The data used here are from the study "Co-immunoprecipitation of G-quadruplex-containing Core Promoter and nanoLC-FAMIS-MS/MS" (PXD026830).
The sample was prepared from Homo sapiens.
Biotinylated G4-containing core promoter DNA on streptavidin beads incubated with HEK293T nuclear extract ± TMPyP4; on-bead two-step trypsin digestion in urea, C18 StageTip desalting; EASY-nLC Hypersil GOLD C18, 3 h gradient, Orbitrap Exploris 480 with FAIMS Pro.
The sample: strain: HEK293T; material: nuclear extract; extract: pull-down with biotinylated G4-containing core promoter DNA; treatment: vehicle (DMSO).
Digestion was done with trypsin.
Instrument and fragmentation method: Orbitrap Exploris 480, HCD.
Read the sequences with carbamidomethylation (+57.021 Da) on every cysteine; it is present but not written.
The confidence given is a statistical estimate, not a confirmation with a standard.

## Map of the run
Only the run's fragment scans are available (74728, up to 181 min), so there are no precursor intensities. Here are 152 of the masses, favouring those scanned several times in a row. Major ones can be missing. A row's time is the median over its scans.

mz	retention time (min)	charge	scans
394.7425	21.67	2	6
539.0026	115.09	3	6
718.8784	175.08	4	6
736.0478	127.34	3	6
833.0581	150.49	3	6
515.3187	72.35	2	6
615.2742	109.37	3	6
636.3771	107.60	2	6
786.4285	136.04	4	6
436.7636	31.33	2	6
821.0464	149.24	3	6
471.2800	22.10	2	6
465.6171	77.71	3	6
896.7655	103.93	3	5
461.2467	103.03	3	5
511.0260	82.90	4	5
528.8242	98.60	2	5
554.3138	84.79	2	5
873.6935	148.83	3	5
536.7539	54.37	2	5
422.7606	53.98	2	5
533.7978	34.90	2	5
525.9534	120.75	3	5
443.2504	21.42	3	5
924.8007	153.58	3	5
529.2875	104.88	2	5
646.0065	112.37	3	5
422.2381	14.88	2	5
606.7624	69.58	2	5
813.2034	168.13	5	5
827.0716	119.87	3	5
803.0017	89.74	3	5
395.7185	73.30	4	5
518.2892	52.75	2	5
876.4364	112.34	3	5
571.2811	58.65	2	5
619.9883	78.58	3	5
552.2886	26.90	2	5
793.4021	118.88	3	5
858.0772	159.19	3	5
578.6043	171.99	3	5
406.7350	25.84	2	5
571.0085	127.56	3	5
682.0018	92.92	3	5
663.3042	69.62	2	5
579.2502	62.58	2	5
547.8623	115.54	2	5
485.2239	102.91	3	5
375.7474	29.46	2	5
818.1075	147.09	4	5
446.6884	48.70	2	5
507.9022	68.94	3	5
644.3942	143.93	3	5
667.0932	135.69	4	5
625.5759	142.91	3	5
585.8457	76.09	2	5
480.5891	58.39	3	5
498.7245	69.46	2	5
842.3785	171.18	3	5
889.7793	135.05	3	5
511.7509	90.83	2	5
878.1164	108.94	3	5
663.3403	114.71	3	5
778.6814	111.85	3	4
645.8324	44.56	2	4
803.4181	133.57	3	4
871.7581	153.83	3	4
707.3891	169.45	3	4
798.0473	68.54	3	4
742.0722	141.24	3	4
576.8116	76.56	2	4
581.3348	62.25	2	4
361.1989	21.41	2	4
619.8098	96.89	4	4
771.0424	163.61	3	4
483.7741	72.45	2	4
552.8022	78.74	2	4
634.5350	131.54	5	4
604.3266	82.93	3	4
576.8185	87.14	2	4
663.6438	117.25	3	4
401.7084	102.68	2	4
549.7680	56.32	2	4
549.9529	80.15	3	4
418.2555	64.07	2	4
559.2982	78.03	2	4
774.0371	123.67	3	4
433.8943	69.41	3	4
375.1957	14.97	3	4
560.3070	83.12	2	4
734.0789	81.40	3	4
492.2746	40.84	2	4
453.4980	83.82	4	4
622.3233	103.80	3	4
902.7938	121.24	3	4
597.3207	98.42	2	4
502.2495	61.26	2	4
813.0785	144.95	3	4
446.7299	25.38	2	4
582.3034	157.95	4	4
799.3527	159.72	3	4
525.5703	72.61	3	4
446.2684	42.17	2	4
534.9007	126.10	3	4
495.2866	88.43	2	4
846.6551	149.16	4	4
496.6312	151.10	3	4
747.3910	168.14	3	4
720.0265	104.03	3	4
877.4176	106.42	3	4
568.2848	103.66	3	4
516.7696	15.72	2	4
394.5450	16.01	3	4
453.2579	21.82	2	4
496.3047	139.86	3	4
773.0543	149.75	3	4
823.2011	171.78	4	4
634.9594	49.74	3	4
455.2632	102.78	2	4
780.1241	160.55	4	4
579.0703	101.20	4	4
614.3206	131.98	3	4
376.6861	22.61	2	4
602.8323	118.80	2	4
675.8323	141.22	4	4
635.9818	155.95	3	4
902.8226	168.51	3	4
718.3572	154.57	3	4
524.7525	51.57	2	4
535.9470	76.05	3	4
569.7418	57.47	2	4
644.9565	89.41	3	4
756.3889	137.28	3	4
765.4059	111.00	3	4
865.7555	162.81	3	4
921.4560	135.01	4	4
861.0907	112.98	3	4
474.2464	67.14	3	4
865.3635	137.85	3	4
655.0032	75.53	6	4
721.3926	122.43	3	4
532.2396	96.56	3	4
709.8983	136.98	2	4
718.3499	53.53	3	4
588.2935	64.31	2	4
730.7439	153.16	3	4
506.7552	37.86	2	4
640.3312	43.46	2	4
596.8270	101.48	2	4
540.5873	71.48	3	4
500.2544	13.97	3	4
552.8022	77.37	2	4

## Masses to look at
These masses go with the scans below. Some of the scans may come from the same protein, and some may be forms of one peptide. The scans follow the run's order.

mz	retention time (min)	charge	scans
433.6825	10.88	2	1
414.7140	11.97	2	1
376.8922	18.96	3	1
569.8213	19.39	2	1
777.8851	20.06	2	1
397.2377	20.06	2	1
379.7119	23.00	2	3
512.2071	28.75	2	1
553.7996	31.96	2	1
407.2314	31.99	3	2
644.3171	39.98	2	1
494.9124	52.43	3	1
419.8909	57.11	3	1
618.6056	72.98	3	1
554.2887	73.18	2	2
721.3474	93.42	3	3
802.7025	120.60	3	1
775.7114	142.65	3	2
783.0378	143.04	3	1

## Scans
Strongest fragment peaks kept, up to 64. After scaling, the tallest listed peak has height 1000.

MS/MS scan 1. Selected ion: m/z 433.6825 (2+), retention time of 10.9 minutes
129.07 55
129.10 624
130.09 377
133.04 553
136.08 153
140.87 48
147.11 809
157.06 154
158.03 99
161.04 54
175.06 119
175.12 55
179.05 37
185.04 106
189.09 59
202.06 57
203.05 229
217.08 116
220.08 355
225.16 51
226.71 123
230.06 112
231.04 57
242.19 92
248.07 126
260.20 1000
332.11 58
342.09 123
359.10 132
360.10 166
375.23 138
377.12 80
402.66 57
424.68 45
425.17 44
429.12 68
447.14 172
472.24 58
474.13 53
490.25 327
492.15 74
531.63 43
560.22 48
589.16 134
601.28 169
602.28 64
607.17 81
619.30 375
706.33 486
Peaks accounted for:
147.11: y1 +K
260.20: y2 +L
375.23: y3 +D
490.25: y4 +D
619.30: y5 +E
706.33: y6 +S
248.07: b2 +CS
377.12: b3 +E
492.15: b4 +D
607.17: b5 +D
129.10: y1-H2O
130.09: y1-NH3
242.19: y2-H2O
472.24: y4-H2O
601.28: y5-H2O
230.06: b2-H2O
359.10: b3-H2O
474.13: b4-H2O
589.16: b5-H2O
133.04: a1
220.08: a2
424.68: precursor-H2O 2+
425.17: precursor-NH3 2+
189.09: internal-SE-CO
217.08: internal-SE
332.11: internal-SED
342.09: internal-EDD-H2O
360.10: internal-EDD
447.14: internal-SEDD
Match: CSEDDLK (very strong)
Protein: RNA-binding protein 28 (RBM28, Q9NW13)

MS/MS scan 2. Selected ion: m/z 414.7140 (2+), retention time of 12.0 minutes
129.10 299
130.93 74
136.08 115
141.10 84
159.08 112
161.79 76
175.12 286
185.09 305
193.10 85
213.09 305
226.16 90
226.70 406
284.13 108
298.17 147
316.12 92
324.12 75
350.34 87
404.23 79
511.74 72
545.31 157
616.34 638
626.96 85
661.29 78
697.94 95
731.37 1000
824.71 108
Peaks accounted for:
175.12: y1 +R
545.31: y4 +ELQ
616.34: y5 +A
731.37: y6 +D
213.09: b2 +PD
284.13: b3 +A
185.09: a2
Match: PDAELQR (strong)
Protein: RNA-binding protein 25 (RBM25, P49756)

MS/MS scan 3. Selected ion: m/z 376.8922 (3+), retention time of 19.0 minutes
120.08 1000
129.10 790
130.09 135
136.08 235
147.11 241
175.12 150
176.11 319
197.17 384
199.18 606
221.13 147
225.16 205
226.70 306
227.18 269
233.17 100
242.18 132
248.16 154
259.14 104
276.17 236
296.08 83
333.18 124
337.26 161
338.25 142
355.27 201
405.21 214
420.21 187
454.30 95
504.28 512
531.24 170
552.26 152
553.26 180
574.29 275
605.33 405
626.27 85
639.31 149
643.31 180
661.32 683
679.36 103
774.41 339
Peaks accounted for:
147.11: y1 +K
333.18: y3 +GE
420.21: y4 +S
574.29: y6 +AT[-18.0106]
661.32: y7 +S
774.41: y8 +L
242.18: b2 +KL
355.27: b3 +L
129.10: y1-H2O
130.09: y1-NH3
643.31: y7-H2O
225.16: b2-NH3
337.26: b3-H2O
338.25: b3-NH3
Match: KLLLSAT[-18.0106]SGEK (moderate) or KLLLS[-18.0106]ATSGEK (very weak)
Too few site-determining ions to place the modification firmly.
Protein: RNA-binding protein 28 (RBM28, Q9NW13)

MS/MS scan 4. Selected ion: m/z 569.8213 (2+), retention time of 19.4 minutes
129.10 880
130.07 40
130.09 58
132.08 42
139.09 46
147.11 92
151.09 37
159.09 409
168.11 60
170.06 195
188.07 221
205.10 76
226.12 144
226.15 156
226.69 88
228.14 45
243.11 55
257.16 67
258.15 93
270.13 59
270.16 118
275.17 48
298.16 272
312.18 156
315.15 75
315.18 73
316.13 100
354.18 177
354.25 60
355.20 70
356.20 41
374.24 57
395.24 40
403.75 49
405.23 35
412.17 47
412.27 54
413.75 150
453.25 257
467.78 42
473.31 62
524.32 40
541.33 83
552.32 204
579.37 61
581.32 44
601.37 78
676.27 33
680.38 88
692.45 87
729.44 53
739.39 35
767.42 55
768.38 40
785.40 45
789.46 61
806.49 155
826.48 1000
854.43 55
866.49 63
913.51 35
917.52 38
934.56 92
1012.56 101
Peaks accounted for:
205.10: y1 +W
785.40: y6
913.51: y7 +K
226.15: b2 +KP
354.25: b3 +K
579.37: b5 +PQ
692.45: b6 +I
806.49: b7 +N
403.75: b7 2+
934.56: b8 +Q
467.78: b8 2+
315.15: y2-H2O
316.13: y2-NH3
768.38: y6-NH3
789.46: b7-NH3
395.24: b7-NH3 2+
917.52: b8-NH3
356.20: internal-QIN
453.25: internal-PQIN
159.09: Imm-W
Match: KPKPQINQW (very strong)
Protein: RNA-binding protein 28 (RBM28, Q9NW13)

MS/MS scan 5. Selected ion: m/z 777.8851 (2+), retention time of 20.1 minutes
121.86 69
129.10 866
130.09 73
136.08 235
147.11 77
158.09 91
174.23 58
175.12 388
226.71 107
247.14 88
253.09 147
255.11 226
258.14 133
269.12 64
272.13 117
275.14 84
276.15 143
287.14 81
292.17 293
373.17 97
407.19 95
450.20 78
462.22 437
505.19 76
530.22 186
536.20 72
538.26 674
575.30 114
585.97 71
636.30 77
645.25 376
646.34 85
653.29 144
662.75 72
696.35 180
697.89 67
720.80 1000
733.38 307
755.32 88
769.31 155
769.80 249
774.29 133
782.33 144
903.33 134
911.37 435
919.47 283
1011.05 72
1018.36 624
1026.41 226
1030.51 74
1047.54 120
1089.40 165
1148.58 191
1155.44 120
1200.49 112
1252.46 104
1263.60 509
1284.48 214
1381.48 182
Peaks accounted for:
147.11: y1 +K
276.15: y2 +E
462.22: y4 +GE
575.30: y5 +I
646.34: y6 +A
733.38: y7 +S
919.47: y9 +SV
1047.54: y10 +Q
1148.58: y11 +T
1263.60: y12 +D
696.35: y13 2+ +K
292.17: b2 +YK
407.19: b3 +D
636.30: b5 +TQ
129.10: y1-H2O
130.09: y1-NH3
258.14: y2-H2O
1030.51: y10-NH3
275.14: b2-NH3
136.08: Imm-Y
Match: YKDTQSVSAIGEEK (very strong)
Protein: RNA-binding protein 28 (RBM28, Q9NW13)
Probable second peptide in the scan: DREEDEEDAYER/2 at m/z 778.31, with y1 175.12, b4 530.22, y4 538.26, b5 645.25, y5 653.29, b6 774.29, y6 782.33, b7 903.33, y7 911.37, b8 1018.36, y8 1026.41, b9 1089.40, y9 1155.44, b10 1252.46, y10 1284.48

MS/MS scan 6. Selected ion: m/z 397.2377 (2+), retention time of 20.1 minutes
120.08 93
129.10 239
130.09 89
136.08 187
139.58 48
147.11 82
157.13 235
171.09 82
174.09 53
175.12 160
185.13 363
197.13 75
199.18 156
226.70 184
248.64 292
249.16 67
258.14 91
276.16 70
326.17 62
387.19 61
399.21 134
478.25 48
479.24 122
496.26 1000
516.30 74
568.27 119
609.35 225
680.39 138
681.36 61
Peaks accounted for:
175.12: y1 +R
399.21: y3 +SH
496.26: y4 +P
248.64: y4 2+
609.35: y5 +L
680.39: y6 +A
185.13: b2 +LA
478.25: y4-H2O
479.24: y4-NH3
157.13: a2
Match: LALPSHR (very strong)
Protein: RNA-binding protein 28 (RBM28, Q9NW13)

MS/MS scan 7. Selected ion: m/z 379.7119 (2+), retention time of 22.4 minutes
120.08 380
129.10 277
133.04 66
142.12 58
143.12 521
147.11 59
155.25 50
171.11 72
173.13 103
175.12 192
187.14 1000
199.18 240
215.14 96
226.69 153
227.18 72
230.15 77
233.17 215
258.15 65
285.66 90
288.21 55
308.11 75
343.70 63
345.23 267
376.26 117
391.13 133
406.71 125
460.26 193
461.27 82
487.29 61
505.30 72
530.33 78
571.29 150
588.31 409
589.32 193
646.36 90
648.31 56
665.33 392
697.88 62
Peaks accounted for:
175.12: y1 +R
288.21: y2 +L
345.23: y3 +G
460.26: y4 +D
588.31: y5 +Q
171.11: b2 +GL
571.29: y5-NH3
285.66: y5-H2O 2+
143.12: a2
Match: GLQDGLR (very strong)
Protein: Guanine nucleotide-binding protein-like 1 (GNL1, P36915)

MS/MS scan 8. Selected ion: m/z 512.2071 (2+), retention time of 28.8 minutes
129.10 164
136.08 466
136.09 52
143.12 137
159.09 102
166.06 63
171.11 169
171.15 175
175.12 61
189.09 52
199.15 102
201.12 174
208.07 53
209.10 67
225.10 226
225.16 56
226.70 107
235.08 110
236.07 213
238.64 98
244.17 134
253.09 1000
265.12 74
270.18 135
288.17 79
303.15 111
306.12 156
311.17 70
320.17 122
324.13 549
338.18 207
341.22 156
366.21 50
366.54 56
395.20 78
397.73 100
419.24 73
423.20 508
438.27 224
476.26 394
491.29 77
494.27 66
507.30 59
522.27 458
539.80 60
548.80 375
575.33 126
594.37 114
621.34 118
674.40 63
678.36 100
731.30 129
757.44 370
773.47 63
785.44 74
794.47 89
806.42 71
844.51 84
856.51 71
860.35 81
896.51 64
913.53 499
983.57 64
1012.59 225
Peaks accounted for:
175.12: y1 +R
338.18: y2 +Y
731.30: y5 +DYD
860.35: y6 +E
320.17: y2-H2O
265.12: a2
136.08: Imm-Y
Match: YEDYDYR (moderate)
Protein: Transformer-2 protein homolog alpha (TRA2A, Q13595), if the peptide is right
Probable second peptide in the scan: DHAVVVGVYRPPPK/3 at m/z 511.96, with y2 244.17, b2 253.09, b3 324.13, y3 341.22, b4 423.20, y4 438.27, b5 522.27, y5 594.37, b6 621.34, y6 757.44, y8 913.53, y9 1012.59

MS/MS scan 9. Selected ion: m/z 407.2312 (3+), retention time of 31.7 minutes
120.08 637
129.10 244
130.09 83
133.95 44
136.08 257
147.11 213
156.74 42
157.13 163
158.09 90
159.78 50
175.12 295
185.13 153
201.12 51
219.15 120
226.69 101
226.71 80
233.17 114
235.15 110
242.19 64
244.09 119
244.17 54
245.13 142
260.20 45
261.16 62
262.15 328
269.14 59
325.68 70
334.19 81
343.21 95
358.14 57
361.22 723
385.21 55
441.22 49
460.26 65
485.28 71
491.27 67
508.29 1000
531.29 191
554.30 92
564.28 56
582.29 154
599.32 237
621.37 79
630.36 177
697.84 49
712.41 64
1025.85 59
Peaks accounted for:
175.12: y1 +R
262.15: y2 +S
361.22: y3 +V
508.29: y4 +F
621.37: y5 +I
242.19: b2 +LK
485.28: b4 +DQ
599.32: b5 +N
712.41: b6 +I
158.09: y1-NH3
245.13: y2-NH3
343.21: y3-H2O
491.27: y4-NH3
582.29: b5-NH3
233.17: internal-IF-CO
244.09: internal-DQ
261.16: internal-IF
358.14: internal-DQN
120.08: Imm-F
Match: LKDQNIFVSR (very strong)
Protein: RNA-binding protein 28 (RBM28, Q9NW13)

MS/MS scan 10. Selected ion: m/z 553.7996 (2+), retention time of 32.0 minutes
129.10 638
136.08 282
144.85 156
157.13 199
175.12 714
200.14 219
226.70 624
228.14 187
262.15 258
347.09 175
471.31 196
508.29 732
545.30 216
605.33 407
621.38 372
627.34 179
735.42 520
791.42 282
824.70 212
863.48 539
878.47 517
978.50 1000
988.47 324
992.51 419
Against scan 9, the neutral mass is about 113.09 Da lighter. The peaks in common include scan 9's y1, y2, y4 and y5.
Peaks accounted for:
175.12: y1 +R
262.15: y2 +S
508.29: y4 +FV
621.38: y5 +I
735.42: y6 +N
863.48: y7 +Q
978.50: y8 +D
545.30: precursor-NH3 2+
200.14: internal-NI-CO
228.14: internal-NI
Match: KDQNIFVSR (very strong)
Protein: RNA-binding protein 28 (RBM28, Q9NW13)

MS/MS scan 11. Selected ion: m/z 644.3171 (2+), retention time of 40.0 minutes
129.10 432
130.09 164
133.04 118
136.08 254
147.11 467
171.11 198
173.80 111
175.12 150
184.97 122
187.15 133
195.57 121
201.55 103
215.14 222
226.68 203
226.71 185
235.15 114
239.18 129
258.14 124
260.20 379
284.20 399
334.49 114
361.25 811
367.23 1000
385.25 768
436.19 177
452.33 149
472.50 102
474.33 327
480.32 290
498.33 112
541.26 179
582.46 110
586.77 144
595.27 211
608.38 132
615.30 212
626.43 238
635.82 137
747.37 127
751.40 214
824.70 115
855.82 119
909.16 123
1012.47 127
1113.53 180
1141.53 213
Peaks accounted for: no ion series assigned
Match: none found

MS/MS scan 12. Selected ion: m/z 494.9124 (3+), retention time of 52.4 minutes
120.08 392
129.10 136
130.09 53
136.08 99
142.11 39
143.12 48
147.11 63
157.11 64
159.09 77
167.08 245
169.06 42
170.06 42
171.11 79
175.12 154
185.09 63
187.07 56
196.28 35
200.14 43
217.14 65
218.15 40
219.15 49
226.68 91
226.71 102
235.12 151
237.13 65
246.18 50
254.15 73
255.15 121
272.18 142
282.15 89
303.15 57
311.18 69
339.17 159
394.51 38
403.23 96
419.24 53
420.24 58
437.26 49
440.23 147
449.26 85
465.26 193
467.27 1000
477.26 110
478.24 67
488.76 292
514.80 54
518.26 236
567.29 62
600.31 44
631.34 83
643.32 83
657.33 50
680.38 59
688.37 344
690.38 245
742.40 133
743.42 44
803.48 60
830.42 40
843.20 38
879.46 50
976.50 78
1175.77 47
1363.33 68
Peaks accounted for:
147.11: y1 +K
246.18: y2 +V
643.32: y5 +MEH
742.40: y6 +V
879.46: y7 +H
440.23: y7 2+
976.50: y8 +P
488.76: y8 2+
129.10: y1-H2O
130.09: y1-NH3
120.08: Imm-F
Match: EMFVPHVMEHVK (very strong)
Protein: Zinc finger protein Rlf (RLF, Q13129)

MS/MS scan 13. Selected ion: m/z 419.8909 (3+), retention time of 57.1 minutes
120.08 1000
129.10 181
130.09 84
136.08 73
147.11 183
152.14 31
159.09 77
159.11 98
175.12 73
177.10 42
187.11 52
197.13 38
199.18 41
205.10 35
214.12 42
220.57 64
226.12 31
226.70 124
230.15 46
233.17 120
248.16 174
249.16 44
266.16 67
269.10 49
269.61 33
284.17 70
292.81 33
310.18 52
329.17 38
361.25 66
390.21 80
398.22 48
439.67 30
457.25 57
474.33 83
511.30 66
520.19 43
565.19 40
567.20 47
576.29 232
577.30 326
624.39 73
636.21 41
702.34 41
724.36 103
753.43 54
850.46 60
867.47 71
Peaks accounted for:
147.11: y1 +K
284.17: y2 +H
398.22: y3 +N
511.30: y4 +L
624.39: y5 +L
753.43: y6 +E
867.47: y7 +N
205.10: b2 +FG
129.10: y1-H2O
130.09: y1-NH3
266.16: y2-H2O
850.46: y7-NH3
177.10: a2
120.08: Imm-F
Match: FGSVNELLNHK (very strong)
Protein: Zinc finger protein Rlf (RLF, Q13129)

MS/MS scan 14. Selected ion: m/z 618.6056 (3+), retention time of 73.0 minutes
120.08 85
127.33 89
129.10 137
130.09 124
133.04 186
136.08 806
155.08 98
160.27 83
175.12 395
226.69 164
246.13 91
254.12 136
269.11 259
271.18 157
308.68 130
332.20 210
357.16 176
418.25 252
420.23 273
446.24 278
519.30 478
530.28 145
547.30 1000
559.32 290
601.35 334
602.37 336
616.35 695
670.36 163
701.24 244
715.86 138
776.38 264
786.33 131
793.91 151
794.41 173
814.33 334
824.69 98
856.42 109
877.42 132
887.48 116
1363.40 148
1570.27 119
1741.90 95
Peaks accounted for:
420.23: y3 +CIK
519.30: y4 +V
616.35: y5 +P
308.68: y5 2+
776.38: y6 +C
877.42: y7 +T
269.11: b2 +MH
701.24: b6
814.33: b7 +I
129.10: y1-H2O
130.09: y1-NH3
357.16: internal-CPV
133.04: Imm-C(cam)
136.08: Imm-Y
Match: MHMEDGIYTCPVCIK (very strong)
Protein: Zinc finger protein Rlf (RLF, Q13129)

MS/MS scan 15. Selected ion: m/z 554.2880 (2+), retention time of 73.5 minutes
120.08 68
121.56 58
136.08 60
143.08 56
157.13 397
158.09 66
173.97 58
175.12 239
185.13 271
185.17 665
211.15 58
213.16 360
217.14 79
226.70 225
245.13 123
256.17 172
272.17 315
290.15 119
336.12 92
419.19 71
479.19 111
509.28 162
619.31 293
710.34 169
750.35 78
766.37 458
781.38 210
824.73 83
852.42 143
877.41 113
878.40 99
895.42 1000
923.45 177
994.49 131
Peaks accounted for:
175.12: y1 +R
290.15: y2 +D
419.19: y3 +E
619.31: y5 +SL
766.37: y6 +F
895.42: y7 +E
994.49: y8 +V
213.16: b2 +IV
158.09: y1-NH3
877.41: y7-H2O
878.40: y7-NH3
185.17: a2
120.08: Imm-F
Match: IVEFSLEDR (very strong)
Protein: RNA-binding protein 28 (RBM28, Q9NW13)

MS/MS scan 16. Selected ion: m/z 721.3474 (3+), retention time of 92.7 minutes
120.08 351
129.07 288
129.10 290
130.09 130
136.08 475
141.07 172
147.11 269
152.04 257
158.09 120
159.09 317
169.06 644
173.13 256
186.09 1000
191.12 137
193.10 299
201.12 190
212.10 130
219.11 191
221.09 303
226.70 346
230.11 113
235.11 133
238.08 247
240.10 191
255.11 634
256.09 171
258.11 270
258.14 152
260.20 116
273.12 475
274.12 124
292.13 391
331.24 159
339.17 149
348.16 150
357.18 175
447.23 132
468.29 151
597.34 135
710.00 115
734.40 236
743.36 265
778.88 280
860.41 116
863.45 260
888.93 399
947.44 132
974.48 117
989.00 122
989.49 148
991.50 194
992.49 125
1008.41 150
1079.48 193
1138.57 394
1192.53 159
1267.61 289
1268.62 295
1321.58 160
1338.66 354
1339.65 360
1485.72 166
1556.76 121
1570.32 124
Peaks accounted for:
147.11: y1 +K
260.20: y2 +L
331.24: y3 +A
468.29: y4 +H
597.34: y5 +E
734.40: y6 +H
863.45: y7 +E
991.50: y8 +Q
1138.57: y9 +F
1267.61: y10 +E
1338.66: y11 +A
1485.72: y12 +F
743.36: y12 2+
1556.76: y13 +A
778.88: y13 2+
860.41: y14 2+ +Y
888.93: y15 2+ +G
989.00: y17 2+ +SL
186.09: b2 +GQ
273.12: b3 +S
129.10: y1-H2O
130.09: y1-NH3
974.48: y8-NH3
169.06: b2-NH3
255.11: b3-H2O
256.09: b3-NH3
158.09: a2
173.13: internal-SL-CO
191.12: internal-AF-CO
193.10: internal-GY-CO
201.12: internal-SL
219.11: internal-AF
221.09: internal-GY
235.11: internal-YA
258.14: internal-SLG
292.13: internal-GYA
348.16: internal-FAE
120.08: Imm-F
136.08: Imm-Y
1268.62: y10 isotope
Match: GQSLGYAFAEFQEHEHALK (very strong)
Protein: RNA-binding protein 28 (RBM28, Q9NW13)
Probable second peptide in the scan: QEVPSWLENMAYEHHYK/3 at m/z 721.00, with b2 258.11, b3 357.18, y7 947.44, y9 1192.53, y10 1321.58

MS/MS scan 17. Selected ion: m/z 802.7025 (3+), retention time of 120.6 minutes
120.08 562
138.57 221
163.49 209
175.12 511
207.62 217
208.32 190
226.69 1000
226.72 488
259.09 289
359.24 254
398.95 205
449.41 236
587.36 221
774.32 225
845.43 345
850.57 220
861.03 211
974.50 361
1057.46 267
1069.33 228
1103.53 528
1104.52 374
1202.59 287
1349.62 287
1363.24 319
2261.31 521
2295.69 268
Peaks accounted for:
175.12: y1 +R
359.24: y3 +AL
587.36: y5 +EV
845.43: y7 +EE
974.50: y8 +E
1103.53: y9 +E
1202.59: y10 +V
774.32: b8
1057.46: b11 +GPE
120.08: Imm-F
Match: QLGDSSGEGPEFVEEEEEVALR (strong)
Protein: Chromodomain-helicase-DNA-binding protein 4 (CHD4, Q14839)

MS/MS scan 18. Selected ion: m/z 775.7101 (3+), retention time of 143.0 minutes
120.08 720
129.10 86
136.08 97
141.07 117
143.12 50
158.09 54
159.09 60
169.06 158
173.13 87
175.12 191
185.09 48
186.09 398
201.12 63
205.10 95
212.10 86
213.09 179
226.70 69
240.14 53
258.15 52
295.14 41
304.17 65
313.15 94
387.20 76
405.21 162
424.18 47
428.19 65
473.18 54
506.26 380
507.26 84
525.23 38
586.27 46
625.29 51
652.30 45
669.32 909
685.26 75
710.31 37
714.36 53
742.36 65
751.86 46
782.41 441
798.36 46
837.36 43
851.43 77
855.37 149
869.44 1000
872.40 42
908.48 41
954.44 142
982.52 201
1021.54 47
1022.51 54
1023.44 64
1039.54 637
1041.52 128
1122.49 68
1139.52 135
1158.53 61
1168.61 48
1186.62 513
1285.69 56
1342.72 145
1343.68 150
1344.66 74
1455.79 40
Peaks accounted for:
175.12: y1 +R
304.17: y2 +E
405.21: y3 +T
506.26: y4 +T
669.32: y5 +Y
782.41: y6 +L
869.44: y7 +S
982.52: y8 +L
1039.54: y9 +G
1186.62: y10 +F
1285.69: y11 +V
1342.72: y12 +G
1455.79: y13 +L
186.09: b2 +AN
710.31: b7
1139.52: b11
387.20: y3-H2O
652.30: y5-NH3
851.43: y7-H2O
1021.54: y9-H2O
1022.51: y9-NH3
1168.61: y10-H2O
169.06: b2-NH3
1122.49: b11-NH3
158.09: a2
173.13: internal-LS-CO
185.09: internal-PD-CO
201.12: internal-LS
205.10: internal-FG
212.10: internal-NP
213.09: internal-PD
240.14: internal-GLS-H2O
258.15: internal-GLS
295.14: internal-PNT-H2O
313.15: internal-PNT
424.18: internal-NPDP
473.18: internal-PNTC
525.23: internal-PDPNT
586.27: internal-PNTCL
685.26: internal-PDPNTC
120.08: Imm-F
136.08: Imm-Y
Match: ANPDPNTCLGVFGLSLYTTER (very strong)
Protein: Transformer-2 protein homolog alpha (TRA2A, Q13595)

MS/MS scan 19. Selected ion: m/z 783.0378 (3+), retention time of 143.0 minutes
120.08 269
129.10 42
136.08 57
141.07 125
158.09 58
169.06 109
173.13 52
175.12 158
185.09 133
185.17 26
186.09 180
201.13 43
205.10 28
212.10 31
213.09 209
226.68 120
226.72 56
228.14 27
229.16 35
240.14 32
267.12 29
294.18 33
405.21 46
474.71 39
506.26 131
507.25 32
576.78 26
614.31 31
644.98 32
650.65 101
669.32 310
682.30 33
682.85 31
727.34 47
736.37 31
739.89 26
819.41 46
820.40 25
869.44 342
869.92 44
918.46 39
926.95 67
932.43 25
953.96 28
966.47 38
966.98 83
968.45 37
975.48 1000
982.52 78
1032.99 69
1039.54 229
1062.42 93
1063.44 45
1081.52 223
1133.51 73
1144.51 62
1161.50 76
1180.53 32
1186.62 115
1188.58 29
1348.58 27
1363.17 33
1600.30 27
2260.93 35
Peaks accounted for: no ion series assigned
Match: no reliable match

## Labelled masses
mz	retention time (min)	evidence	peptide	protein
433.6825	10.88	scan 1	CSEDDLK	RBM28
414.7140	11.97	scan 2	PDAELQR	RBM25
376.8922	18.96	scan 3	KLLLSAT[-18.0106]SGEK (site uncertain)	RBM28
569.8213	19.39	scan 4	KPKPQINQW	RBM28
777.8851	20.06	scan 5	YKDTQSVSAIGEEK	RBM28
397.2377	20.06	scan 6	LALPSHR	RBM28
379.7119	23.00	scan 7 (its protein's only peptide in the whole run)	GLQDGLR	GNL1 (rests on one peptide)
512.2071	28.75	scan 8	YEDYDYR (uncertain)	TRA2A, if the peptide is right
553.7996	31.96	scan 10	KDQNIFVSR	RBM28
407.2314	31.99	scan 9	LKDQNIFVSR	RBM28
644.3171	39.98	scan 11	unknown	-
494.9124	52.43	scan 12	EMFVPHVMEHVK	RLF
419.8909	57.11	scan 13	FGSVNELLNHK	RLF
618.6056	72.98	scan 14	MHMEDGIYTCPVCIK	RLF
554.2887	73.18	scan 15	IVEFSLEDR	RBM28
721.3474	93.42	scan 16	GQSLGYAFAEFQEHEHALK	RBM28
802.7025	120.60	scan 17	QLGDSSGEGPEFVEEEEEVALR	CHD4
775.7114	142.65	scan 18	ANPDPNTCLGVFGLSLYTTER	TRA2A
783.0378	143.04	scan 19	unknown	-

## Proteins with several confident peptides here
- Scans 1, 3, 4, 5, 6, 9, 10, 15 and 16: 9 peptides of RNA-binding protein 28 (RBM28, Q9NW13). These scans cover residues 125-131, 195-208, 477-486, 505-515, 537-555, 574-582, 671-677 and 696-704 of its 759 residues.
- Scans 12, 13 and 14: 3 peptides of Zinc finger protein Rlf (RLF, Q13129). These scans cover residues 575-589, 595-606 and 753-763 of its 1914 residues.